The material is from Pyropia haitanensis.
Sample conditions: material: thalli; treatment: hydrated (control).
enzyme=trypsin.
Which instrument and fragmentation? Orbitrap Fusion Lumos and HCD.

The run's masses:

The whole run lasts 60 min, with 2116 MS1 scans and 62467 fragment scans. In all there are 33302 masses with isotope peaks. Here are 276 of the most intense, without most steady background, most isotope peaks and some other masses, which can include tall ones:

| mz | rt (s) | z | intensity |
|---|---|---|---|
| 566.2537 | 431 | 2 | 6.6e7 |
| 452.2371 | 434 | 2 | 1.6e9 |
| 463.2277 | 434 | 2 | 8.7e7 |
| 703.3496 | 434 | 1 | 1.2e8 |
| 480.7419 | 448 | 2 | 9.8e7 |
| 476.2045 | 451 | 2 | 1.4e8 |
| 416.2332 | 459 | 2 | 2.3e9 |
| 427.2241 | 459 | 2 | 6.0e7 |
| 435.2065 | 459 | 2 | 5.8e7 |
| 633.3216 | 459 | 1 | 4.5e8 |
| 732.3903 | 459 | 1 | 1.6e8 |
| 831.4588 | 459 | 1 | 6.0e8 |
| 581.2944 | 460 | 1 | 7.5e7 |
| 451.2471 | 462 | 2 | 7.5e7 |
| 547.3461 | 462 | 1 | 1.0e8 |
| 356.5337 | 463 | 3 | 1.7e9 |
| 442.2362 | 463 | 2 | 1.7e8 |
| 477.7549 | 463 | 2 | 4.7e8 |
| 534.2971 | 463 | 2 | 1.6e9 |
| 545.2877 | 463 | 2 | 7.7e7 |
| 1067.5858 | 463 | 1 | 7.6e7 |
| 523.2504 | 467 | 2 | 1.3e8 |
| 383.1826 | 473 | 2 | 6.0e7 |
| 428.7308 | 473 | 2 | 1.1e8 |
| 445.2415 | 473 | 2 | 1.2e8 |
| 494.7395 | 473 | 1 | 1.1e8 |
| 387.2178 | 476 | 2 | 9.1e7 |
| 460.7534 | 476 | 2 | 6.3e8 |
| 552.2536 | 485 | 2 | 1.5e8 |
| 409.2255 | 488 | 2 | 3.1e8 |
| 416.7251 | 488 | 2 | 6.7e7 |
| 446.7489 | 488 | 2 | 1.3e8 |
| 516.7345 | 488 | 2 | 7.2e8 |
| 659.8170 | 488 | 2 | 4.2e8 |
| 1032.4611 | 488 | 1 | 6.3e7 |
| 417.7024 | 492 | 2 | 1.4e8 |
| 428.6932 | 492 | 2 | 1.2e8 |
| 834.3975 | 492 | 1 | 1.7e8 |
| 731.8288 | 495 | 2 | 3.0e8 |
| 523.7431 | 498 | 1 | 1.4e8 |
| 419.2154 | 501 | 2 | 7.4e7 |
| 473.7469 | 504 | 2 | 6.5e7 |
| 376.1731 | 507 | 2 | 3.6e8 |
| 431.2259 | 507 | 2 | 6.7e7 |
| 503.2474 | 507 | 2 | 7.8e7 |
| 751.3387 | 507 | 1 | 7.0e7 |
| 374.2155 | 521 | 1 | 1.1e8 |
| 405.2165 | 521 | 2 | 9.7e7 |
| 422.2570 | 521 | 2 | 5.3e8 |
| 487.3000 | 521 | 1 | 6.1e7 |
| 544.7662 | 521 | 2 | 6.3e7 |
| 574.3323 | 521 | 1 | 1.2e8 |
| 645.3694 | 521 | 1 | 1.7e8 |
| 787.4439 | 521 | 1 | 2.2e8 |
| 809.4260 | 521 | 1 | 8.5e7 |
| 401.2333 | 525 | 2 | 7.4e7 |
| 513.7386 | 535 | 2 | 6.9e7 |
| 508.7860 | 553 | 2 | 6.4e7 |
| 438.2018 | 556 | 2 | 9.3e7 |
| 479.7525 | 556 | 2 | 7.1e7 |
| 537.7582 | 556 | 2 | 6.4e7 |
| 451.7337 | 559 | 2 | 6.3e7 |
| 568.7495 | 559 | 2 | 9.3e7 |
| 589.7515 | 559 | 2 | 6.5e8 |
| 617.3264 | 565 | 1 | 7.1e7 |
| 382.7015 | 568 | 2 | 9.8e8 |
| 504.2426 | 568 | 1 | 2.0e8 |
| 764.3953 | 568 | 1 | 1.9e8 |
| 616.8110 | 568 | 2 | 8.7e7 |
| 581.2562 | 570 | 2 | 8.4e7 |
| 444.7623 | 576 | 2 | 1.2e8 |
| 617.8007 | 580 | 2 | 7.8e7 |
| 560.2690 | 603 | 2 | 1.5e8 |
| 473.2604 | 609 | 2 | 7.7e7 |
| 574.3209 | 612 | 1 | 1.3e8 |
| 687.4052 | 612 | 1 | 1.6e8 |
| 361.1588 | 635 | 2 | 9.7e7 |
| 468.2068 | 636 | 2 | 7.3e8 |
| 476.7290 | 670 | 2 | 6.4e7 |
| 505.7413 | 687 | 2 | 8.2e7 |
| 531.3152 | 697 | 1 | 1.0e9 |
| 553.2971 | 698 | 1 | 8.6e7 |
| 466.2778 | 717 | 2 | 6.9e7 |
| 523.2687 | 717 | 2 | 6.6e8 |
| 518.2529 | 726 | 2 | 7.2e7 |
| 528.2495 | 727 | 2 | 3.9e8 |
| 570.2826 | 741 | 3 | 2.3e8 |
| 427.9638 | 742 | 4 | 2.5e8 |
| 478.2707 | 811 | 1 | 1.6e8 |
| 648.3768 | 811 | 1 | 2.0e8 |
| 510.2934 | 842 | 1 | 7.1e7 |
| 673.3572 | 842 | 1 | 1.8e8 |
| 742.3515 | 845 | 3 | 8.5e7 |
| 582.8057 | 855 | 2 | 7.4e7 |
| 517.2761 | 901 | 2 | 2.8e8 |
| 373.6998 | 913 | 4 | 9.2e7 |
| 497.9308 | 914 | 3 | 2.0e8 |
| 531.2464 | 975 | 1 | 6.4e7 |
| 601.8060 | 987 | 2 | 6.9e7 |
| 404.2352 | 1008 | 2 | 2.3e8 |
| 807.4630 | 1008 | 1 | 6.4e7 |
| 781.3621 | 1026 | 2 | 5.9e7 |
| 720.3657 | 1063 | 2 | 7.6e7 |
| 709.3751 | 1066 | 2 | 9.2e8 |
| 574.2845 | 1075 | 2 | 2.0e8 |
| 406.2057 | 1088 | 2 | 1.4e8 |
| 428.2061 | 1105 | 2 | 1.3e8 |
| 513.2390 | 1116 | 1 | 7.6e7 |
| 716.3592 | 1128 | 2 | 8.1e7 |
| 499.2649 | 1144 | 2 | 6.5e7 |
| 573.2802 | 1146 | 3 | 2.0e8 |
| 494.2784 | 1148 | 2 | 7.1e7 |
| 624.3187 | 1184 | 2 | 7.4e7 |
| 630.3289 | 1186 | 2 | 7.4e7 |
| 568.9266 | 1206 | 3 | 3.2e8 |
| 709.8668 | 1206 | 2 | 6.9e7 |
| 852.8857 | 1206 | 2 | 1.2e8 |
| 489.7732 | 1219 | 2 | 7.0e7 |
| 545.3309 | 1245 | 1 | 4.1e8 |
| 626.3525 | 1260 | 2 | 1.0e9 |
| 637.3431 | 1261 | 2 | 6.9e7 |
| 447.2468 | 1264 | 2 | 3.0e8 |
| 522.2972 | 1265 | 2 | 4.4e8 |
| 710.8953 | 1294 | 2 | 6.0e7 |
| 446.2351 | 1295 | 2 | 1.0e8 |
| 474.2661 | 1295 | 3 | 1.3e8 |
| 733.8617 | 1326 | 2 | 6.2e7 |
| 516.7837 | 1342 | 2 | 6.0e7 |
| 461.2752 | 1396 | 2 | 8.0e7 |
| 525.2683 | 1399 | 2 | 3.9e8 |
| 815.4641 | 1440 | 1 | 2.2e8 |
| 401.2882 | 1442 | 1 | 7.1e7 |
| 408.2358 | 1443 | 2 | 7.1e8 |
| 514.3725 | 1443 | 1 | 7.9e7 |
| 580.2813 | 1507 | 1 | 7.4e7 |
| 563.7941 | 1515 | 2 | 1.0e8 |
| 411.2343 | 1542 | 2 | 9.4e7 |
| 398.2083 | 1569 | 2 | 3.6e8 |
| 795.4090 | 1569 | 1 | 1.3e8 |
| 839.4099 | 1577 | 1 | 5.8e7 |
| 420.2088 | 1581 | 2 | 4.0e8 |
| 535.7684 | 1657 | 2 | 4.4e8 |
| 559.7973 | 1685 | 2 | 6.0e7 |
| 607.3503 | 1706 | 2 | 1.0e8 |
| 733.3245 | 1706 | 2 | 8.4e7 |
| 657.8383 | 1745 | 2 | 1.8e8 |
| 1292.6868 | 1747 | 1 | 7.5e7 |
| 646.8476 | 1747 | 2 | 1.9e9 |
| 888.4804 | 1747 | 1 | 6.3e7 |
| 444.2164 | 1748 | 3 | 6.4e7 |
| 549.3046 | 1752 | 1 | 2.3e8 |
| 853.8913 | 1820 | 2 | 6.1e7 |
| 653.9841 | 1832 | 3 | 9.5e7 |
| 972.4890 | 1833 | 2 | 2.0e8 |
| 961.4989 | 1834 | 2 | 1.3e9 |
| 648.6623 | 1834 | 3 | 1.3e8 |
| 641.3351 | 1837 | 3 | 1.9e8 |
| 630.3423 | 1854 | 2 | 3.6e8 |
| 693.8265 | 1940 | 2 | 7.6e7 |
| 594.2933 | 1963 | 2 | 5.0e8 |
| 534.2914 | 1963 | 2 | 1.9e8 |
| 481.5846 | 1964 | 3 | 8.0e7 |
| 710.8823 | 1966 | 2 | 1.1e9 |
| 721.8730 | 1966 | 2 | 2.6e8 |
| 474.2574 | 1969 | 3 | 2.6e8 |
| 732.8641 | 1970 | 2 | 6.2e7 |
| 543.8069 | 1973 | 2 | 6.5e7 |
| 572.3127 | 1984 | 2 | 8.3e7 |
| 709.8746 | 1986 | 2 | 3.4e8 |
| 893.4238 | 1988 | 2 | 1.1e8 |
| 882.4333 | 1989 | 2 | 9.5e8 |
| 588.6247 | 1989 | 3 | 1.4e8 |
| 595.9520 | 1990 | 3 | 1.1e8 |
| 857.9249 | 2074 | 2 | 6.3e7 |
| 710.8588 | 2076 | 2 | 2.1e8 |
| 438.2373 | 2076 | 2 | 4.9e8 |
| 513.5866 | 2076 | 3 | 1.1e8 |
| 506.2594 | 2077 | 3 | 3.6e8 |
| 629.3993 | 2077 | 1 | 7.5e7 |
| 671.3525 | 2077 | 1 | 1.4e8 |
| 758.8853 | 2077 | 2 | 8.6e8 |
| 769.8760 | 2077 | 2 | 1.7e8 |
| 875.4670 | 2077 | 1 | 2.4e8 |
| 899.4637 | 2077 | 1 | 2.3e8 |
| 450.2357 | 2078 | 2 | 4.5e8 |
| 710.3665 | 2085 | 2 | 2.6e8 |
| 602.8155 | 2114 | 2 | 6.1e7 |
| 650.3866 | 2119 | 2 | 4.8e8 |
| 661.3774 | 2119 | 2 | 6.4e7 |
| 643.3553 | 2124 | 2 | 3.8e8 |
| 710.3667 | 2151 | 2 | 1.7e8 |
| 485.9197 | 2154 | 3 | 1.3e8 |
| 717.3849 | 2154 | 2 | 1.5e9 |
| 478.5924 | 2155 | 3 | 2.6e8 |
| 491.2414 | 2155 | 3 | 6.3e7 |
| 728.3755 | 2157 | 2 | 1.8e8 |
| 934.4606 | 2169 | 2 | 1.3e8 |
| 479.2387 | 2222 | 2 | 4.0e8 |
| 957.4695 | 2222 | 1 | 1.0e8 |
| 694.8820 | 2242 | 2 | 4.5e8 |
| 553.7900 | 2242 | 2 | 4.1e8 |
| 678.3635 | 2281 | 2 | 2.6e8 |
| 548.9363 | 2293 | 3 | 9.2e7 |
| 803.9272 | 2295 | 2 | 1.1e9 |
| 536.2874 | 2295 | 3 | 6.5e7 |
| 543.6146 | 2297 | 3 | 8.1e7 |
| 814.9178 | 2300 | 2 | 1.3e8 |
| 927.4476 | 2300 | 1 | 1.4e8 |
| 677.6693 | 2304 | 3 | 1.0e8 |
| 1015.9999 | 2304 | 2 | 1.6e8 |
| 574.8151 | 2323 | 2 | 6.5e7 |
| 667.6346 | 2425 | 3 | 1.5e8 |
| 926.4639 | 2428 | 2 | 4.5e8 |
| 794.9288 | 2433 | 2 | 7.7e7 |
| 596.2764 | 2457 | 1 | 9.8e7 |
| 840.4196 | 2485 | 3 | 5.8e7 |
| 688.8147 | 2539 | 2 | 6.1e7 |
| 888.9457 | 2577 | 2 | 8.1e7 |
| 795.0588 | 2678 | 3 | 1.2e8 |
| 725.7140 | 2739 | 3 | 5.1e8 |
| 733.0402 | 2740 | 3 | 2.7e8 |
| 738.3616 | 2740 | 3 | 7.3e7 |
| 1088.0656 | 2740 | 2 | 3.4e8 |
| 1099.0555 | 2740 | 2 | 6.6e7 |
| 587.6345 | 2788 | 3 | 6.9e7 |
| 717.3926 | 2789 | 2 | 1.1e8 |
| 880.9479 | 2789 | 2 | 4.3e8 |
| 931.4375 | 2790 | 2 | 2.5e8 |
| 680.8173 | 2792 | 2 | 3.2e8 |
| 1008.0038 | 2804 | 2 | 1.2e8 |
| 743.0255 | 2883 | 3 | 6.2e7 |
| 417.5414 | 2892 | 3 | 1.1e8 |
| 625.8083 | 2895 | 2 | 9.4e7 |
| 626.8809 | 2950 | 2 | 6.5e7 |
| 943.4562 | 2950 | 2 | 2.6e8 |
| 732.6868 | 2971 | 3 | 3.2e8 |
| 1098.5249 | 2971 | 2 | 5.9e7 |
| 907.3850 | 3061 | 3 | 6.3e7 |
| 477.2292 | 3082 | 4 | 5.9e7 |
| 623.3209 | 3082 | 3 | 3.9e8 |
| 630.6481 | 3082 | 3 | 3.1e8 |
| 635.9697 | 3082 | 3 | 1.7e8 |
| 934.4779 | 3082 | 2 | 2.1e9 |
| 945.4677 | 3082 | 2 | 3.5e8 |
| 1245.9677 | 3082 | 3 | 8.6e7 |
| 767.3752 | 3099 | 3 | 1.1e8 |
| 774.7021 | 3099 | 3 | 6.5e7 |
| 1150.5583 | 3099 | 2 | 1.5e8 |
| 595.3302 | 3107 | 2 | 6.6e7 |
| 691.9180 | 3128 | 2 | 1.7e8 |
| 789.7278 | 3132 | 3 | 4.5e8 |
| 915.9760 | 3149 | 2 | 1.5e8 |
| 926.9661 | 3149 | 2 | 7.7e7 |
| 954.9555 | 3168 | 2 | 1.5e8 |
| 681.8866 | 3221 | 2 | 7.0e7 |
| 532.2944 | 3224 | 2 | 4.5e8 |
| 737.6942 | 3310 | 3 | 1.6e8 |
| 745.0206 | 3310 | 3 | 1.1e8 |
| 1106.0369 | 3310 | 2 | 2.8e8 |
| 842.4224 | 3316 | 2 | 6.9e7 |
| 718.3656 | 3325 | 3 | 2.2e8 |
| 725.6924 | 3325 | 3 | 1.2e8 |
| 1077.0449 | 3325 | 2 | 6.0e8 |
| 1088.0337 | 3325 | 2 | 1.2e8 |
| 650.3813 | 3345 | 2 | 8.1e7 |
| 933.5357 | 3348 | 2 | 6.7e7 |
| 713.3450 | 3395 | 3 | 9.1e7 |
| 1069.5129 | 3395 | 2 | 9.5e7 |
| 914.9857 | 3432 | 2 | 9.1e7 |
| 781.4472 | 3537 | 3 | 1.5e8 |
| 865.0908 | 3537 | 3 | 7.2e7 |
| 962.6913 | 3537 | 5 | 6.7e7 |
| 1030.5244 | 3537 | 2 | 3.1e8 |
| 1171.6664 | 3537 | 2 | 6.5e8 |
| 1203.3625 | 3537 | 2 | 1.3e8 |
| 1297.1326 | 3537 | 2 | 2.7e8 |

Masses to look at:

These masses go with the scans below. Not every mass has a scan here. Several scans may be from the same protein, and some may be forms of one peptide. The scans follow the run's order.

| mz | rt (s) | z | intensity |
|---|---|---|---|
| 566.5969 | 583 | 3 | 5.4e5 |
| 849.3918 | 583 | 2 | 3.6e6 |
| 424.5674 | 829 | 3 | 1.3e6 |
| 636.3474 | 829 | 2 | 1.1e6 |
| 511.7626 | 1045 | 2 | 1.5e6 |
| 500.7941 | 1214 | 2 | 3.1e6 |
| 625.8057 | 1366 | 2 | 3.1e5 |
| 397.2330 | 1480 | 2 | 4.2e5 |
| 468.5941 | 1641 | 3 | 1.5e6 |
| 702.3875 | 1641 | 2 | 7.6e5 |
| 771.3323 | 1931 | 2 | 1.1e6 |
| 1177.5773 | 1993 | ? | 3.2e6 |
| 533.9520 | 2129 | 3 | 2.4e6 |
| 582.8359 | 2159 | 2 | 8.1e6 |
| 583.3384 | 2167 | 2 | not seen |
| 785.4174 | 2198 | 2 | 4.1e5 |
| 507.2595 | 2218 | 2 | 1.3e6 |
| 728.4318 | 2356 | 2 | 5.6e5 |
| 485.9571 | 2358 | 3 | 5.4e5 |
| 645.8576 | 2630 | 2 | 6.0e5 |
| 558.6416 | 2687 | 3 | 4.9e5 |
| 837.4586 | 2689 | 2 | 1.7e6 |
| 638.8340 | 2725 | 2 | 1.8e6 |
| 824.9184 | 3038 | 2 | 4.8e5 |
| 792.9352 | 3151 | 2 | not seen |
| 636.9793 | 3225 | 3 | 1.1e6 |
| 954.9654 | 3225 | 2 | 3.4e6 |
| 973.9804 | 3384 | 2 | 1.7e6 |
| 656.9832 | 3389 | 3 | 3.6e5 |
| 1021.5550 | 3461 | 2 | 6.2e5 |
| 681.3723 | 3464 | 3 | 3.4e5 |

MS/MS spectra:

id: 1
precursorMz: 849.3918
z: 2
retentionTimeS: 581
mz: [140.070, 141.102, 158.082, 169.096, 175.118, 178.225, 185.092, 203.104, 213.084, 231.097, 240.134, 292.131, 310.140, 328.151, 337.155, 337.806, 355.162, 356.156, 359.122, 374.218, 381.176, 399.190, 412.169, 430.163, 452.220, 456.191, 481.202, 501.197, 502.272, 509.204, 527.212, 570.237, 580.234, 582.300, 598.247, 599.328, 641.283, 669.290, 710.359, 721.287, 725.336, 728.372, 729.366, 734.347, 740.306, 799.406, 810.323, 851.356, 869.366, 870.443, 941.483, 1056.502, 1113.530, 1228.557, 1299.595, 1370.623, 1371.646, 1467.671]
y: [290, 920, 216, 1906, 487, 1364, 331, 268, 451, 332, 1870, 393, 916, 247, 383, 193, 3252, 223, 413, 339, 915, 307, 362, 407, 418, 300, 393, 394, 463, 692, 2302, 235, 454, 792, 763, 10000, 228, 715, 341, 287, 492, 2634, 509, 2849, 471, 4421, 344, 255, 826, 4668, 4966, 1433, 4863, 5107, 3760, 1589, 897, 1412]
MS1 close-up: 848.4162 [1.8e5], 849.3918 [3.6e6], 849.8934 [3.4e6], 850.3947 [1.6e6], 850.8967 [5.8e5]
Interpreted peaks:
141.102  int PA-CO
169.096  int PA
175.118  y1
203.104  a2
213.084  b2-H2O
231.097  b2
240.134  int PAA
310.140  b3-H2O
328.151  b3
355.162  int PAAD
359.122  int ADGD
374.218  y3
381.176  b4-H2O
399.190  b4
452.220  b5-H2O
502.272  y5
527.212  int PAADGD
582.300  y6-NH3
599.328  y6
710.359  y7-H2O
725.336  y16-H2O++
728.372  y7
734.347  y16++
799.406  y8
810.323  b9-H2O
870.443  y9
941.483  y10
1056.502  y11
1113.530  y12
1228.557  y13
1299.595  y14
1370.623  y15
1467.671  y16
Best candidate: ETPAADGDAAAEPGAAQR
Match confidence: very high, 99%
Other candidates: -

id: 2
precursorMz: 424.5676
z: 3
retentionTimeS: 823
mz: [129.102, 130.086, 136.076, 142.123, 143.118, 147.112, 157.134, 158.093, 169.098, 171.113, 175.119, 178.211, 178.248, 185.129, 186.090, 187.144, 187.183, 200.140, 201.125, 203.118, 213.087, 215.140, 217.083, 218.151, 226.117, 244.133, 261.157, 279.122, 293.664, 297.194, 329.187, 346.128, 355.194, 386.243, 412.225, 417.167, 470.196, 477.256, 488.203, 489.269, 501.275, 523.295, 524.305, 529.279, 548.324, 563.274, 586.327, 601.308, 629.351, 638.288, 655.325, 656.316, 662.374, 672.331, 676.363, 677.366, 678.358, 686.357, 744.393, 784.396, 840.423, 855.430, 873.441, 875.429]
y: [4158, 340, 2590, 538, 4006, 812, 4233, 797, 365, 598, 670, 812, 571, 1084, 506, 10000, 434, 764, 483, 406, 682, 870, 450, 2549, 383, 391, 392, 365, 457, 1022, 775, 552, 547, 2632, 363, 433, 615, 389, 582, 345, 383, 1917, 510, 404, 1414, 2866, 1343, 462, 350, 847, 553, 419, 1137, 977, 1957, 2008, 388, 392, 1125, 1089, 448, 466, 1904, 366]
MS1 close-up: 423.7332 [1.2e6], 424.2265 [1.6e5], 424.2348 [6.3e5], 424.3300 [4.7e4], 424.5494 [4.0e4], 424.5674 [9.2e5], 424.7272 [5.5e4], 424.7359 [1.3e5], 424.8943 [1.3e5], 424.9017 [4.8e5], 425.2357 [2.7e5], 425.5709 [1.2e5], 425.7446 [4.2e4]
Interpreted peaks:
187.144  a2
200.140  y2-H2O
201.125  y2-NH3
215.140  b2
218.151  y2
297.194  int PAK
386.243  y4
488.203  int EDKD
501.275  y5
529.279  y10++
629.351  y6
744.393  y7
855.430  y8-H2O
873.441  y8
Best candidate: TIAIEDKDPAKA
Match confidence: very high, 99%
Other candidates: -

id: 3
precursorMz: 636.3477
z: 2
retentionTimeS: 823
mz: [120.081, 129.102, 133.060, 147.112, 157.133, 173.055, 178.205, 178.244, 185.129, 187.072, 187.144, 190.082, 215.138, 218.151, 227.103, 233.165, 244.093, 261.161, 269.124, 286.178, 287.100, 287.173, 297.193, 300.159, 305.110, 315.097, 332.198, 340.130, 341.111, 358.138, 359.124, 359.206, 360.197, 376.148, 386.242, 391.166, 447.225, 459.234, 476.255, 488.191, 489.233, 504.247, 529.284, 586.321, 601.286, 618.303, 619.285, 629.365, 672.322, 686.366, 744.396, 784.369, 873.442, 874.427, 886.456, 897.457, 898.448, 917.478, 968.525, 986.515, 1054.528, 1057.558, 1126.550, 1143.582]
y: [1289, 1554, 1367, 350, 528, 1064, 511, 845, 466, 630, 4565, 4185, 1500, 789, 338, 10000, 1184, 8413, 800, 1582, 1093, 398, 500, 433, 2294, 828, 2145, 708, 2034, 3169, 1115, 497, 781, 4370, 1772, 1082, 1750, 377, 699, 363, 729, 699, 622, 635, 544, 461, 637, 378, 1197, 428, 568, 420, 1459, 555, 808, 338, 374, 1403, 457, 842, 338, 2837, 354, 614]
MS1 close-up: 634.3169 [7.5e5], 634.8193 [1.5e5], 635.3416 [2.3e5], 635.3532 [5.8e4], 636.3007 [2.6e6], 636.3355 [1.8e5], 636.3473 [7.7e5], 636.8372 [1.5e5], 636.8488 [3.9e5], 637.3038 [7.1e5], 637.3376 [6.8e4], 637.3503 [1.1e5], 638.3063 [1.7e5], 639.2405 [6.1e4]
Same neutral mass as scan 2, in a different charge state and at about the same time. The peaks in common include that scan's b2, y2, y4, y6, y7, y8 and y10++.
Interpreted peaks:
187.144  a2
215.138  b2
218.151  y2
286.178  b3
297.193  int PAK
386.242  y4
529.284  y10++
629.365  y6
744.396  y7
873.442  y8
886.456  b8
986.515  y9
1057.558  y10
Best candidate: TIAIEDKDPAKA
Match confidence: very high, 99%
Other candidates: -

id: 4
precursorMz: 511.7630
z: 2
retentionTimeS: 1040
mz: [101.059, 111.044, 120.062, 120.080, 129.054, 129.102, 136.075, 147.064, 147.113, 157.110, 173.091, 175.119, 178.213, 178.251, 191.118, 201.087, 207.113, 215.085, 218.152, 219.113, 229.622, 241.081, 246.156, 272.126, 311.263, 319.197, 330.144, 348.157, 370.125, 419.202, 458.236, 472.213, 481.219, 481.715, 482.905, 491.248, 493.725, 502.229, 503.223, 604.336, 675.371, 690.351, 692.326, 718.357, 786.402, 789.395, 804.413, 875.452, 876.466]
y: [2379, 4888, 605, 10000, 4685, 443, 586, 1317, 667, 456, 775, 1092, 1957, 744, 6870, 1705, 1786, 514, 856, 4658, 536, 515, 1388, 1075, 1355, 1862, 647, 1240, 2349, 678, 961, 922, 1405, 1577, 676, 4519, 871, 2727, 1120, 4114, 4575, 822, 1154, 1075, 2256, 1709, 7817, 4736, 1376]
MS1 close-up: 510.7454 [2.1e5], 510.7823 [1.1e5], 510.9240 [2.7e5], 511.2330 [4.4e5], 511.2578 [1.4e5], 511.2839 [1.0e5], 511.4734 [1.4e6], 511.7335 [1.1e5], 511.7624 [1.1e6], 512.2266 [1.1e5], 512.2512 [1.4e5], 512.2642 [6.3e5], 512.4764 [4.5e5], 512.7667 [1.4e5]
Interpreted peaks:
120.080  imm(F)
129.102  y1-H2O
147.113  y1
173.091  int TA
191.118  a2
201.087  int AE
218.152  y2
219.113  b2
272.126  int AEA
319.197  y3
330.144  b3-H2O
348.157  b3
491.248  y5
604.336  y6
675.371  y7
786.402  y8-H2O
804.413  y8
875.452  y9
Best candidate: FAEALGDTAK
Match confidence: very high, 99%
Other candidates: -

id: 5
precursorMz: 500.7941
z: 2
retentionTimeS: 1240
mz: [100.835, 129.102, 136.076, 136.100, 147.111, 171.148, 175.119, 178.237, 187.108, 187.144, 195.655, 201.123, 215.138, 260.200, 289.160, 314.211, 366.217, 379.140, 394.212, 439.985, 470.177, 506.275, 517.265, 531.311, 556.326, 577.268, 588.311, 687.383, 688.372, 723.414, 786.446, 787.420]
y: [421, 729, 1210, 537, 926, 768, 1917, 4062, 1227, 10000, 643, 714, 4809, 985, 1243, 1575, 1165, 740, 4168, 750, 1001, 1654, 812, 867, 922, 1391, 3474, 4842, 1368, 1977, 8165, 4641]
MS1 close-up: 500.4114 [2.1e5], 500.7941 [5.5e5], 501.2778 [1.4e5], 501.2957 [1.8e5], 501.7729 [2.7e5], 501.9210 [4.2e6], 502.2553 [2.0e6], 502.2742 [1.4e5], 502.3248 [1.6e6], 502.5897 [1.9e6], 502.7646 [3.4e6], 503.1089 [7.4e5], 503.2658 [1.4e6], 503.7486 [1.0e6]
Interpreted peaks:
175.119  y1
187.144  a2
215.138  b2
289.160  y2
314.211  b3
517.265  y4
588.311  y5
687.383  y6
786.446  y7
Best candidate: TIVVAVENR
Match confidence: high, 95%
Other candidates: -

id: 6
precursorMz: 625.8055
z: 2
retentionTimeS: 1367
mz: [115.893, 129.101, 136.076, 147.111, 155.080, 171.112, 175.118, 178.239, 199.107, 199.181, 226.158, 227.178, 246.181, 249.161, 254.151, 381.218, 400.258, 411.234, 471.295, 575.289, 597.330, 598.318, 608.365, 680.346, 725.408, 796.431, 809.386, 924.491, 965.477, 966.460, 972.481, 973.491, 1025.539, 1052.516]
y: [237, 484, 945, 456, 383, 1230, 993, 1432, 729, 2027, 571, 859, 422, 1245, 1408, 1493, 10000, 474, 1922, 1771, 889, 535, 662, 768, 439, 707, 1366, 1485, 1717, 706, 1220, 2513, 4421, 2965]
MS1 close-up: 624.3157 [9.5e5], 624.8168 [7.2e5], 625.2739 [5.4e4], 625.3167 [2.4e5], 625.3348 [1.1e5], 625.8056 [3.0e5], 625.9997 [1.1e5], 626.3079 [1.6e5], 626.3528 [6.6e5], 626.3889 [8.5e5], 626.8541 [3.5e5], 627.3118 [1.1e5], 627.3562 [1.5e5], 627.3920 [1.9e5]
Interpreted peaks:
136.076  imm(Y)
171.112  a2
175.118  y1
199.107  b2
575.289  y10++
680.346  y5
809.386  y6
965.477  y8
1052.516  y9
Best candidate: TPSGVENLYDR
Match confidence: high, 95%
Other candidates: -
Further peaks fit a co-eluting peptide: LITGAAQSVYTK, charge 2, m/z 626.35; its peaks: b2 227.178, y5 597.330, y7 796.431, y9 924.491, y10 1025.539

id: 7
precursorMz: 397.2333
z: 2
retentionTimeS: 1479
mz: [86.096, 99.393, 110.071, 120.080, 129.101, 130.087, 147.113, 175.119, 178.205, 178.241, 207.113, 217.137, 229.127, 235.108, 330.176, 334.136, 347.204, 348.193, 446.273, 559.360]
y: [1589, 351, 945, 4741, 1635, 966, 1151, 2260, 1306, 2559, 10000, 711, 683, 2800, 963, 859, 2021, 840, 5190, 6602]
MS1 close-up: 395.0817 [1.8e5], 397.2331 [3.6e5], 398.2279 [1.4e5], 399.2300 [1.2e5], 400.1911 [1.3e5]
Interpreted peaks:
86.096  imm(L/I)
120.080  imm(F)
175.119  y1
207.113  a2
229.127  y2-NH3
235.108  b2
347.204  y3
348.193  b3
446.273  y4
559.360  y5
Best candidate: SFLVTAR
Match confidence: moderate, 70%
Other candidates: another sequence or form [very low, 30%]

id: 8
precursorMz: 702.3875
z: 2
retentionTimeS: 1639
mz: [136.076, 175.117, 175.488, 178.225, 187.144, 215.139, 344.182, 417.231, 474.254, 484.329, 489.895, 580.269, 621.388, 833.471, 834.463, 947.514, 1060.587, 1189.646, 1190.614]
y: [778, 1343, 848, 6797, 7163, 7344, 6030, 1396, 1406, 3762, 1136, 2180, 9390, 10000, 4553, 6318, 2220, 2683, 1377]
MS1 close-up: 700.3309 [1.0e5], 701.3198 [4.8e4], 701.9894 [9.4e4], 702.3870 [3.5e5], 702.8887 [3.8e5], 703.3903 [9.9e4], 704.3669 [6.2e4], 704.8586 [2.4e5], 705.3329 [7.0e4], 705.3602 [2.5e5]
Interpreted peaks:
175.117  y1
187.144  a2
215.139  b2
344.182  b3
417.231  y7++
474.254  y8++
484.329  y4
621.388  y5
833.471  y7
947.514  y8
1060.587  y9
1189.646  y10
Best candidate: TLEINPDHPIVR
Match confidence: very high, 99%
Other candidates: -

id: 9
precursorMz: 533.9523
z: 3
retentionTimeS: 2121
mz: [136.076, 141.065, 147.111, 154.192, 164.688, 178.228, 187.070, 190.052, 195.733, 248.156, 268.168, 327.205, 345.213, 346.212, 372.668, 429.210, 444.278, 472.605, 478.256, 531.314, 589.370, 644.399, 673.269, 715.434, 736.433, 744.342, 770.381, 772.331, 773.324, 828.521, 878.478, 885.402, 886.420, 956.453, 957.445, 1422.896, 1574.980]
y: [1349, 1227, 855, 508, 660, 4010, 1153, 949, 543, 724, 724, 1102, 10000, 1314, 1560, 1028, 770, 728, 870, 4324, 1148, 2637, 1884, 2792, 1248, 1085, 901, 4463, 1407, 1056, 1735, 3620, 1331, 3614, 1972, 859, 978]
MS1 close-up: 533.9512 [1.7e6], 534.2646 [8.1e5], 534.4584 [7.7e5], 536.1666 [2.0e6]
Interpreted peaks:
136.076  imm(Y)
147.111  y1
187.070  b2
248.156  y2
327.205  y3-H2O
345.213  y3
444.278  y4
531.314  y5
644.399  y6
673.269  b6
715.434  y7
772.331  b7
828.521  y8
885.402  b8
956.453  b9
Best candidate: ADYEHGVLAISVPTK
Match confidence: very high, 99%
Other candidates: -

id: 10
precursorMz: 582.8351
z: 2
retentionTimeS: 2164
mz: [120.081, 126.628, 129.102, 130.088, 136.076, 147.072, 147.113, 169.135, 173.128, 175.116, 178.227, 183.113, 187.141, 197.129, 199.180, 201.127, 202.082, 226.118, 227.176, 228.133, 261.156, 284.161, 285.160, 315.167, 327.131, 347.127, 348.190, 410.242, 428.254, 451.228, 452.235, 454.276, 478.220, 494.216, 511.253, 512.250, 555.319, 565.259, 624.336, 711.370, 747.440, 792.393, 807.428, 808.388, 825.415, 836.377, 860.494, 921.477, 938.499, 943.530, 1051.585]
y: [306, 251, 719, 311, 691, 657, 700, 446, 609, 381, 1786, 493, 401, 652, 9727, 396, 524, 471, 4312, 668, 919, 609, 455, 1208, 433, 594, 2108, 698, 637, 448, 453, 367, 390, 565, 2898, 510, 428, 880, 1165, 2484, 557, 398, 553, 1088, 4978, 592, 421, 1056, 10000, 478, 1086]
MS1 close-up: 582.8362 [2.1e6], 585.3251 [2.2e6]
Interpreted peaks:
129.102  y1-H2O
130.088  y1-NH3
136.076  imm(Y)
147.113  y1
199.180  a2
202.082  int NS
227.176  b2
228.133  int IN
261.156  y2
315.167  int INS
348.190  y3
428.254  int IINS
511.253  y4
624.336  y5
711.370  y6
808.388  y7-NH3
825.415  y7
921.477  y8-NH3
938.499  y8
1051.585  y9
Best candidate: LIINSLYSNK
Match confidence: very high, 99%
Other candidates: -

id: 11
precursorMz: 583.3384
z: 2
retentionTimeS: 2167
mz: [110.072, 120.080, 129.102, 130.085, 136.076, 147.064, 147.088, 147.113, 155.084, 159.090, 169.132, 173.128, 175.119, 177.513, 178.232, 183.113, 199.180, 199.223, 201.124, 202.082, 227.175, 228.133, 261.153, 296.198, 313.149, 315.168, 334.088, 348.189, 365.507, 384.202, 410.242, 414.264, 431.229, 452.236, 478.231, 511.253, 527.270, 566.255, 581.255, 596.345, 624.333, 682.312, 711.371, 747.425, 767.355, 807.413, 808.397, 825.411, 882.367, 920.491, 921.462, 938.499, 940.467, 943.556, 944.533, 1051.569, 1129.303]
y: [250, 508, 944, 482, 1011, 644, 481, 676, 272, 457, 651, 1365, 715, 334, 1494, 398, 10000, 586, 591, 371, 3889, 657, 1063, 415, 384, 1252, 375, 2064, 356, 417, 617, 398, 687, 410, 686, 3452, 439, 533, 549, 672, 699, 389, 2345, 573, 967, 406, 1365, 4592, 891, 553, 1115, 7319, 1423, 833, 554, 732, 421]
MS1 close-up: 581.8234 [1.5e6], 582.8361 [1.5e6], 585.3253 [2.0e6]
Interpreted peaks:
129.102  y1-H2O
130.085  y1-NH3
136.076  imm(Y)
147.113  y1
173.128  int SL-CO
183.113  int SL-H2O
199.180  a2
201.124  int SL
202.082  int NS
227.175  b2
228.133  int IN
261.153  y2
315.168  int INS
348.189  y3
478.231  int NSLY
511.253  y4
624.333  y5
711.371  y6
807.413  y7-H2O
808.397  y7-NH3
825.411  y7
920.491  y8-H2O
921.462  y8-NH3
938.499  y8
1051.569  y9
Best candidate: LIINSLYSNK isolated at M+1
Match confidence: very high, 99%
Other candidates: -

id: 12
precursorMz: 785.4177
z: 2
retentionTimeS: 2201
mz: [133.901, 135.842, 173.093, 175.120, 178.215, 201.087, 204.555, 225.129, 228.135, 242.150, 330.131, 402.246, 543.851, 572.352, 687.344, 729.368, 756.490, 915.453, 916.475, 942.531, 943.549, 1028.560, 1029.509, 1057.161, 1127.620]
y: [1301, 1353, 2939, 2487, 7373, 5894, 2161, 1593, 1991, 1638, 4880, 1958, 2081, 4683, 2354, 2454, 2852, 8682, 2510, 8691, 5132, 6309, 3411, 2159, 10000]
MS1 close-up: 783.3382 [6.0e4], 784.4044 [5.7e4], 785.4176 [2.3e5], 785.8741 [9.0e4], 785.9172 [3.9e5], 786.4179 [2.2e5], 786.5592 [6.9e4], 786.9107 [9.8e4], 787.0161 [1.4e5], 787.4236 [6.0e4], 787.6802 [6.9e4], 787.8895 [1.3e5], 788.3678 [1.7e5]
Interpreted peaks:
173.093  a2
175.120  y1
201.087  b2
228.135  int NL
330.131  b3
402.246  y3
572.352  y5
942.531  y9
1127.620  y11
Best candidate: AEELGQGEAIAVNLR
Match confidence: very high, 99%
Other candidates: -

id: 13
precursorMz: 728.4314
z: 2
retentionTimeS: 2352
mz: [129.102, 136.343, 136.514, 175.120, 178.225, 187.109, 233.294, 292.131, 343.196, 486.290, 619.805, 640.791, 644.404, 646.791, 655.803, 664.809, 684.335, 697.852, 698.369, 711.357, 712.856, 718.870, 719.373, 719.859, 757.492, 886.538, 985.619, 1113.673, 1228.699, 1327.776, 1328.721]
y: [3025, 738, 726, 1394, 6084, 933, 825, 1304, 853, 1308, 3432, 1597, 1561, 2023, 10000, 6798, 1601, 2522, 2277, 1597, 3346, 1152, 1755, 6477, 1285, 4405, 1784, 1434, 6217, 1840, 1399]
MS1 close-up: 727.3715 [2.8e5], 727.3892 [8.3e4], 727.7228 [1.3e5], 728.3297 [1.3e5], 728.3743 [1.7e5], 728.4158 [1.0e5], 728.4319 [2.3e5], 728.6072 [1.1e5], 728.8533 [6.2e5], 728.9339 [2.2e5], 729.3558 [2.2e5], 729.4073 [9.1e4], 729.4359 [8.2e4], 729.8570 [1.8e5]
Interpreted peaks:
175.120  y1
343.196  b3
644.404  y6
757.492  y7
886.538  y8
985.619  y9
1113.673  y10
1228.699  y11
1327.776  y12
Best candidate: KVDQVEILIATAR
Match confidence: very high, 99%
Other candidates: -

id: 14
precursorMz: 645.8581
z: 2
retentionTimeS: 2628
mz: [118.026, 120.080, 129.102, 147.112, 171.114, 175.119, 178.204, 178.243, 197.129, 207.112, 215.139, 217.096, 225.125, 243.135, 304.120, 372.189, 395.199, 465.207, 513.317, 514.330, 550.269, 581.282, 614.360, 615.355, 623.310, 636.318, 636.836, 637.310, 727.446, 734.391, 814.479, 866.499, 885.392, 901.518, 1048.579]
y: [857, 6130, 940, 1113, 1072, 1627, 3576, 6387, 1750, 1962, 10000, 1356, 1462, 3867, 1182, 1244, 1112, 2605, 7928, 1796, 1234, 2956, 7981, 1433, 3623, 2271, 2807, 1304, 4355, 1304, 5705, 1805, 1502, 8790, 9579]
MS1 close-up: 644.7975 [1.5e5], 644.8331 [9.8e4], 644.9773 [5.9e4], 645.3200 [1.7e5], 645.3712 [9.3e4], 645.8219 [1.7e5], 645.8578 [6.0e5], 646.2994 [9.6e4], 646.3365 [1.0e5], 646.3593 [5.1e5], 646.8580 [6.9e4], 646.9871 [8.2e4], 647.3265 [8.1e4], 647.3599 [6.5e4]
Interpreted peaks:
120.080  imm(F)
175.119  y1
215.139  a2
225.125  b2-H2O
243.135  b2
372.189  b3-H2O
513.317  y4
614.360  y5
727.446  y6
814.479  y7
901.518  y8
1048.579  y9
Best candidate: EIFSSLTPLQR
Match confidence: very high, 99%
Other candidates: -

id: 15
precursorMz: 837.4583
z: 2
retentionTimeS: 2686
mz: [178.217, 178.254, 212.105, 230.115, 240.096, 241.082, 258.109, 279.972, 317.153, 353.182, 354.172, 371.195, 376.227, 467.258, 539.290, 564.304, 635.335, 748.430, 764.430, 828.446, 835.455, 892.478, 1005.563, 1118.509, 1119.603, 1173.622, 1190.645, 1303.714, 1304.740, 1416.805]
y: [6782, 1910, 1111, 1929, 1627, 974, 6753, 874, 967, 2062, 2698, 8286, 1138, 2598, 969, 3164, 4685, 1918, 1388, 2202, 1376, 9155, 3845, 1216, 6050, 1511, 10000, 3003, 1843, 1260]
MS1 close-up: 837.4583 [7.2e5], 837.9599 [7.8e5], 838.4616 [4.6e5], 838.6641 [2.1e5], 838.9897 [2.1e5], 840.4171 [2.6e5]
Interpreted peaks:
230.115  a2
240.096  b2-H2O
241.082  b2-NH3
258.109  b2
353.182  b3-H2O
354.172  b3-NH3
371.195  b3
467.258  b4-NH3
564.304  y6
635.335  y7
748.430  y8
764.430  b7-H2O
828.446  precursor-H2O++
835.455  y9
892.478  y10
1005.563  y11
1119.603  y12
1173.622  y13-NH3
1190.645  y13
1303.714  y14
1416.805  y15
Best candidate: QELIANLGSIATSGTAK
Match confidence: very high, 99%
Other candidates: -

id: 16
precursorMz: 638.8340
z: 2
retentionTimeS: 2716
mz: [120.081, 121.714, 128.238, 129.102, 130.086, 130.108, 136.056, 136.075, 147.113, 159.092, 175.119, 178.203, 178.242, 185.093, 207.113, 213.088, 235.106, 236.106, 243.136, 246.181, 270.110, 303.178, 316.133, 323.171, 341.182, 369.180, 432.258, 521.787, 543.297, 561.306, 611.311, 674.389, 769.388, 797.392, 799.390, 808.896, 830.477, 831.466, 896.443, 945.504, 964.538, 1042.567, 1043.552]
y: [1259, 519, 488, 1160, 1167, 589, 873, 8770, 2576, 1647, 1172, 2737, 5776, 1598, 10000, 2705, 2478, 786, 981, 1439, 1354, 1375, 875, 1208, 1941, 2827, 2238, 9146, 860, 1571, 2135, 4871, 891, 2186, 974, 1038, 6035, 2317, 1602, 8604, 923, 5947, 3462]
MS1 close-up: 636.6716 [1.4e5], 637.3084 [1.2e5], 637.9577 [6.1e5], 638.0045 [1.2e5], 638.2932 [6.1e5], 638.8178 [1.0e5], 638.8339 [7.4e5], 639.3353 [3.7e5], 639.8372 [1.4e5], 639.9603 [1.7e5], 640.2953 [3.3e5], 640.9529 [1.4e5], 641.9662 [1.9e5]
Interpreted peaks:
129.102  y1-H2O
130.086  y1-NH3
136.075  imm(Y)
147.113  y1
159.092  imm(W)
185.093  int PD-CO
207.113  a2
213.088  int PD
235.106  b2
243.136  int IE
246.181  y2
270.110  int PDG
369.180  int PDGV
432.258  y3
521.787  y9++
543.297  y4-H2O
561.306  y4
674.389  y5
830.477  y7
945.504  y8
1042.567  y9
Best candidate: YAPDGVIEWVK
Match confidence: very high, 99%
Other candidates: -

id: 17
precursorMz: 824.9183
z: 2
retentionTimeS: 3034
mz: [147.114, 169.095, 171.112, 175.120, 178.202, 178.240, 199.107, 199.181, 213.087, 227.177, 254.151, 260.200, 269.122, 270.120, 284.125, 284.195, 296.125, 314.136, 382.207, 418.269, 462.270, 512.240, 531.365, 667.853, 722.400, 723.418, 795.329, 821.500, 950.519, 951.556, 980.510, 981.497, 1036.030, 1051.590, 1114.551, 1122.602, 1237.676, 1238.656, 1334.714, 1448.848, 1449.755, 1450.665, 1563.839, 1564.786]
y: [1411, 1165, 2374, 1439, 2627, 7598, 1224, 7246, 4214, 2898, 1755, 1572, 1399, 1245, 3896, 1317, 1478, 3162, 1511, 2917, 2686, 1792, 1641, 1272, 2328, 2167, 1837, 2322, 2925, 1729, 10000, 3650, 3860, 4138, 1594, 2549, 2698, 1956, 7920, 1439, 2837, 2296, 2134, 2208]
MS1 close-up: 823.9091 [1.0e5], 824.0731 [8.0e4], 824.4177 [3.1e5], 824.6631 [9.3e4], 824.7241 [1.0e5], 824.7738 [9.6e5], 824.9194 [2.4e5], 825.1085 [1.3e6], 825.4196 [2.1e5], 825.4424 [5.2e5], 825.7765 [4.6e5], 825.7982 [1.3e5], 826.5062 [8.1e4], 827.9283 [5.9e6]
Interpreted peaks:
171.112  a2
175.120  y1
199.107  b2
284.125  int PDA
296.125  b3-H2O
314.136  b3
462.270  y4
667.853  y12++
821.500  y7
950.519  y8
1051.590  y9
1122.602  y10
1334.714  y12
1449.755  y13
Best candidate: TPDPDATEVFISLSR isolated at M+1
Match confidence: very high, 99%
Other candidates: -

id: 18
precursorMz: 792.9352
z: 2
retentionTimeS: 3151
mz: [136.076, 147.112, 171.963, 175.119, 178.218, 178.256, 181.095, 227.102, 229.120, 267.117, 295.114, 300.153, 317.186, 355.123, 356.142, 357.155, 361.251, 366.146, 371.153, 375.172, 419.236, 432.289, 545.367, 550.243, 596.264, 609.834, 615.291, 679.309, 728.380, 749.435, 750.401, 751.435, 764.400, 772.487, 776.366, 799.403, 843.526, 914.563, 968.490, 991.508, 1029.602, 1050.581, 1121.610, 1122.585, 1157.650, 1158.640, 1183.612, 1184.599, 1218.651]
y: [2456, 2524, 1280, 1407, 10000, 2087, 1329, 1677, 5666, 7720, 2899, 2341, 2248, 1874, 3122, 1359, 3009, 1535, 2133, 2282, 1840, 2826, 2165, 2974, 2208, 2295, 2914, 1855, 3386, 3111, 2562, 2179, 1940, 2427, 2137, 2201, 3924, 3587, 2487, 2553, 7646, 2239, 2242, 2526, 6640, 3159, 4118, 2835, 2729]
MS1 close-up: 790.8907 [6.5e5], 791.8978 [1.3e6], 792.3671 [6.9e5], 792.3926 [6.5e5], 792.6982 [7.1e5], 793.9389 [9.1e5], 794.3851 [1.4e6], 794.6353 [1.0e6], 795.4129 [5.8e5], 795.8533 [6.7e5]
Interpreted peaks:
147.112  y1
229.120  b2
300.153  b3
361.251  y3
432.289  y4
545.367  y5
772.487  y7
843.526  y8
914.563  y9
1029.602  y10
1157.650  y11
Best candidate: LDAQQDAANLLATIK
Match confidence: very high, 99%
Other candidates: -

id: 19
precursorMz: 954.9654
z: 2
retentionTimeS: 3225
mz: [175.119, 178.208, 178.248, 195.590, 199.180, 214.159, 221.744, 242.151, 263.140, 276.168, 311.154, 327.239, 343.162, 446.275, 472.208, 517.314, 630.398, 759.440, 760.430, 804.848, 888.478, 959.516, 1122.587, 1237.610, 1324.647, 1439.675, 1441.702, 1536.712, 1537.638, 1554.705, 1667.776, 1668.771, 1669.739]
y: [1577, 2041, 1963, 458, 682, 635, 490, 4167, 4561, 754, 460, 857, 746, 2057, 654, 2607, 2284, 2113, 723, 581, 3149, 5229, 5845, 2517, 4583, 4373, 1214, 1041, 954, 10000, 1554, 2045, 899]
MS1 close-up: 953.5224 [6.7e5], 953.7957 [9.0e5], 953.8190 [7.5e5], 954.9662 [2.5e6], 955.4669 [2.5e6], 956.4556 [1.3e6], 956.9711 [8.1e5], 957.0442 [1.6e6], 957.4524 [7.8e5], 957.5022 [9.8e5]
Interpreted peaks:
175.119  y1
214.159  a3
242.151  b3
276.168  y2
446.275  y4
517.314  y5
630.398  y6
759.440  y7
888.478  y8
959.516  y9
1122.587  y10
1237.610  y11
1324.647  y12
1439.675  y13
1554.705  y14
1667.776  y15
1668.771  y15 M+1
Best candidate: AGIIDDSDYAEELAGLTR
Match confidence: very high, 99%
Other candidates: -

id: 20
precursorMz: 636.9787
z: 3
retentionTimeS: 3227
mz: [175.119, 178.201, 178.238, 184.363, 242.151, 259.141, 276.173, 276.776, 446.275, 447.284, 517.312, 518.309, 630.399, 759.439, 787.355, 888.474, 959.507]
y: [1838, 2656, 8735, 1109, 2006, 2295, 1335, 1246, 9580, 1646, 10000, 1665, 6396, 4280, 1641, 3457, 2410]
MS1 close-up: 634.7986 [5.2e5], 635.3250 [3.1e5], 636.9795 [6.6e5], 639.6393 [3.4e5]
The same neutral mass as scan 19, in a different charge state and at about the same time. The peaks in common include scan 19's b3, y1, y4, y5, y6, y7, y8 and y9.
Interpreted peaks:
175.119  y1
242.151  b3
259.141  y2-NH3
446.275  y4
517.312  y5
630.399  y6
759.439  y7
787.355  b8
888.474  y8
959.507  y9
Best candidate: AGIIDDSDYAEELAGLTR
Match confidence: very high, 99%
Other candidates: -

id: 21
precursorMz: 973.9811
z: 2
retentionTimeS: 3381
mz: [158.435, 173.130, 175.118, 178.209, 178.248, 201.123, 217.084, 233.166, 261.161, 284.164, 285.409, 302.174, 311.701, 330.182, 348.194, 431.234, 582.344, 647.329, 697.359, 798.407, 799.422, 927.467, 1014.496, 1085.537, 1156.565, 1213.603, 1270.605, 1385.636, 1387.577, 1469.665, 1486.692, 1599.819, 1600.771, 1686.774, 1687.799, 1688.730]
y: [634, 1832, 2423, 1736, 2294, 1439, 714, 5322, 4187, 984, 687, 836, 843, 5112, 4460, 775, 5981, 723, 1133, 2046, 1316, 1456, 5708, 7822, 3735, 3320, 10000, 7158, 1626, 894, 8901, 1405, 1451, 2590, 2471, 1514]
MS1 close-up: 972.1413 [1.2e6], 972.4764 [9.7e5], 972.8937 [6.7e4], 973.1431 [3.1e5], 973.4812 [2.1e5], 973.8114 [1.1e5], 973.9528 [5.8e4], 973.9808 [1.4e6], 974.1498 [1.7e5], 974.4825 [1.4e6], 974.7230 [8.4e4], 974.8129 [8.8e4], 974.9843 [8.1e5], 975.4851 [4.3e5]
Interpreted peaks:
173.130  int LS-CO
175.118  y1
201.123  int LS
217.084  int TD
233.166  a2
261.161  b2
284.164  int SLT-H2O
302.174  int SLT
330.182  b3-H2O
348.194  b3
582.344  y4
697.359  y5
798.407  y6
927.467  y7
1014.496  y8
1085.537  y9
1156.565  y10
1213.603  y11
1270.605  y12
1385.636  y13
1469.665  y14-NH3
1486.692  y14
1686.774  y16
Best candidate: FLSLTDGGAASETDFFIR
Match confidence: very high, 99%
Other candidates: -

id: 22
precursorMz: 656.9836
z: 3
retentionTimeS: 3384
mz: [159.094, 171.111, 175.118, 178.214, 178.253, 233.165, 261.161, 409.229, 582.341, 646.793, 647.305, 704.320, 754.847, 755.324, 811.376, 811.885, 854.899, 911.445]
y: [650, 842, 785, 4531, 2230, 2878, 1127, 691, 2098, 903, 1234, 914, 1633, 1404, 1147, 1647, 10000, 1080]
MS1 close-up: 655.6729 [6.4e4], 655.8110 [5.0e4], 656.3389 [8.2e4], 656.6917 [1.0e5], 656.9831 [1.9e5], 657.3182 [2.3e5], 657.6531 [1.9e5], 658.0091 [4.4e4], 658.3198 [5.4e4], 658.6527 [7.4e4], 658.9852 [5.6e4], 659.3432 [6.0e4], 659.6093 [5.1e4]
Interpreted peaks:
175.118  y1
233.165  a2
261.161  b2
582.341  y4
646.793  y12++
704.320  y13++
754.847  y14++
811.376  y15++
811.885  y15++ M+1
854.899  y16++
911.445  y17++
Best candidate: FLSLTDGGAASETDFFIR, carrying a sodium ion in place of a proton (+21.982 Da) at an undetermined site
Match confidence: low, 40%
Other candidates: another sequence or form [low, 60%]

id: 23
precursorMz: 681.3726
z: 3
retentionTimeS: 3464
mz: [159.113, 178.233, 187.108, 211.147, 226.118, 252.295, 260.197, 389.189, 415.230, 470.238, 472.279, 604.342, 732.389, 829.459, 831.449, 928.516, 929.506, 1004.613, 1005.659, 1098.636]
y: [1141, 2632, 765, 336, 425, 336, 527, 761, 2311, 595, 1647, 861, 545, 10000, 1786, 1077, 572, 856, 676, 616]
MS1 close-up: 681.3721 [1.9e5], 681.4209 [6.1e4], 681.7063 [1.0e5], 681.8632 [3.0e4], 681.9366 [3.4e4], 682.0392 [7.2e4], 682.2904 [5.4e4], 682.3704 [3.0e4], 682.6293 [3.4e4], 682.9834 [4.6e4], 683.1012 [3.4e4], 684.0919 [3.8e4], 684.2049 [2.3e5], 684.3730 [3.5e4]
Interpreted peaks:
159.113  a2
187.108  b2
226.118  int PQ
389.189  b4
415.230  y7++
470.238  b5-H2O
604.342  y5
732.389  y6
829.459  y7
928.516  y8
1098.636  y10
Best candidate: SVMAVVDQ[+0.9840]LGLVPQTQSIR
Match confidence: high, 85%
Other candidates: SVMAVVDQLGLVPQTQSIR isolated at M+1 [very low, 5%]
Either deamidation, or the instrument picked a heavier isotope.

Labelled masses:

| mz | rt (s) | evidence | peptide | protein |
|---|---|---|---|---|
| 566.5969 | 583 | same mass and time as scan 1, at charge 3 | ETPAADGDAAAEPGAAQR | HSP22 |
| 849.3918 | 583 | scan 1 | ETPAADGDAAAEPGAAQR | HSP22 |
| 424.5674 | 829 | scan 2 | TIAIEDKDPAKA | HSP22 |
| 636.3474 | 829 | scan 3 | TIAIEDKDPAKA | HSP22 |
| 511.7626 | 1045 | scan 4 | FAEALGDTAK | Uncharacterized protein (A0ACC3C1M2) |
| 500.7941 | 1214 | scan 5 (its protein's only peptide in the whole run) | TIVVAVENR | rps17 (rests on one peptide) |
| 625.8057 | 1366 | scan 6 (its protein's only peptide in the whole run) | TPSGVENLYDR | Uncharacterized protein (A0ACC3BL36) (rests on one peptide) |
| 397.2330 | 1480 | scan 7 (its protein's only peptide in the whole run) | SFLVTAR (uncertain) | Uncharacterized protein (A0ACC3CA47), if the peptide is right (rests on one peptide) |
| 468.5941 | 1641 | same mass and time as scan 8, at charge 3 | TLEINPDHPIVR | Uncharacterized protein (A0ACC3C1M2) |
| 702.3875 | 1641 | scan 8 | TLEINPDHPIVR | Uncharacterized protein (A0ACC3C1M2) |
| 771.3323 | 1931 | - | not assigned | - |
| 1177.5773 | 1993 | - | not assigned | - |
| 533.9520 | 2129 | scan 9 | ADYEHGVLAISVPTK | HSP22 |
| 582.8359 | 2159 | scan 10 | LIINSLYSNK | Uncharacterized protein (A0ACC3C1M2) |
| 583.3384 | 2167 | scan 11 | LIINSLYSNK isolated at M+1 | Uncharacterized protein (A0ACC3C1M2) |
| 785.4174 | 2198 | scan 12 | AEELGQGEAIAVNLR | accA |
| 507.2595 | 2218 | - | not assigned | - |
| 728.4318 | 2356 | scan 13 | KVDQVEILIATAR | rps3 |
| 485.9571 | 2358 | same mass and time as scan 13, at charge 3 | KVDQVEILIATAR | rps3 |
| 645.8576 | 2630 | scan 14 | EIFSSLTPLQR | accA |
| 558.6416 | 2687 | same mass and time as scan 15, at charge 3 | QELIANLGSIATSGTAK | Uncharacterized protein (A0ACC3C1M2) |
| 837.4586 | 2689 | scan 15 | QELIANLGSIATSGTAK | Uncharacterized protein (A0ACC3C1M2) |
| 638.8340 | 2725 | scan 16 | YAPDGVIEWVK | Uncharacterized protein (A0ACC3C5Y5) |
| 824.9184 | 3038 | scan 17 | TPDPDATEVFISLSR isolated at M+1 | Uncharacterized protein (A0ACC3C5Y5) |
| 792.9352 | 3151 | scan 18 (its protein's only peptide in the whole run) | LDAQQDAANLLATIK | Uncharacterized protein (A0ACC3BID2) (rests on one peptide) |
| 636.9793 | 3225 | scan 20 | AGIIDDSDYAEELAGLTR | Uncharacterized protein (A0ACC3C1M2) |
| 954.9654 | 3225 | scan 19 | AGIIDDSDYAEELAGLTR | Uncharacterized protein (A0ACC3C1M2) |
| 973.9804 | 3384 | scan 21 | FLSLTDGGAASETDFFIR | Uncharacterized protein (A0ACC3C1M2) |
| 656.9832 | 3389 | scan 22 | FLSLTDGGAASETDFFIR and a sodium ion in place of a proton (+21.982 Da), position not fixed by the fragments (only a guess) | Uncharacterized protein (A0ACC3C1M2), if the peptide is right |
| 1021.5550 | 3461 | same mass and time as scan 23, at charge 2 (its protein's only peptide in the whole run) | SVMAVVDQ[+0.9840]LGLVPQTQSIR | Uncharacterized protein (A0ACC3BL36) (rests on one peptide) |
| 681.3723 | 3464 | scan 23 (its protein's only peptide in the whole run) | SVMAVVDQ[+0.9840]LGLVPQTQSIR | Uncharacterized protein (A0ACC3BL36) (rests on one peptide) |

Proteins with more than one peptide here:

- Scans 1, 2, 3 and 9: 3 peptides of Heat shock protein 22 (HSP22, A0A096ZSN4, Pyropia haitanensis). These scans cover residues 92-109, 137-151 and 161-172 of its 172 residues.
- Scans 4, 8, 10, 11, 15, 19, 20 and 21: 6 peptides of Uncharacterized protein (I4F81_006312, A0ACC3C1M2, Pyropia yezoensis). These scans cover residues 95-104, 124-141, 163-189, 489-506 and 696-707 of its 2176 residues. Scan 22 may belong here too.
- Scans 6 and 23: 2 peptides of Uncharacterized protein (I4F81_001019, A0ACC3BL36, Pyropia yezoensis). These scans cover residues 74-84 and 335-353 of its 1251 residues.
- Scans 12 and 14: 2 peptides of Acetyl-coenzyme A carboxylase carboxyl transferase subunit alpha (accA, Q1XDB6, Pyropia yezoensis). These scans cover residues 55-65 and 174-188 of its 324 residues.
- Scans 16 and 17: 2 peptides of Uncharacterized protein (I4F81_007946, A0ACC3C5Y5, Pyropia yezoensis). These scans cover residues 644-654 and 714-728 of its 751 residues.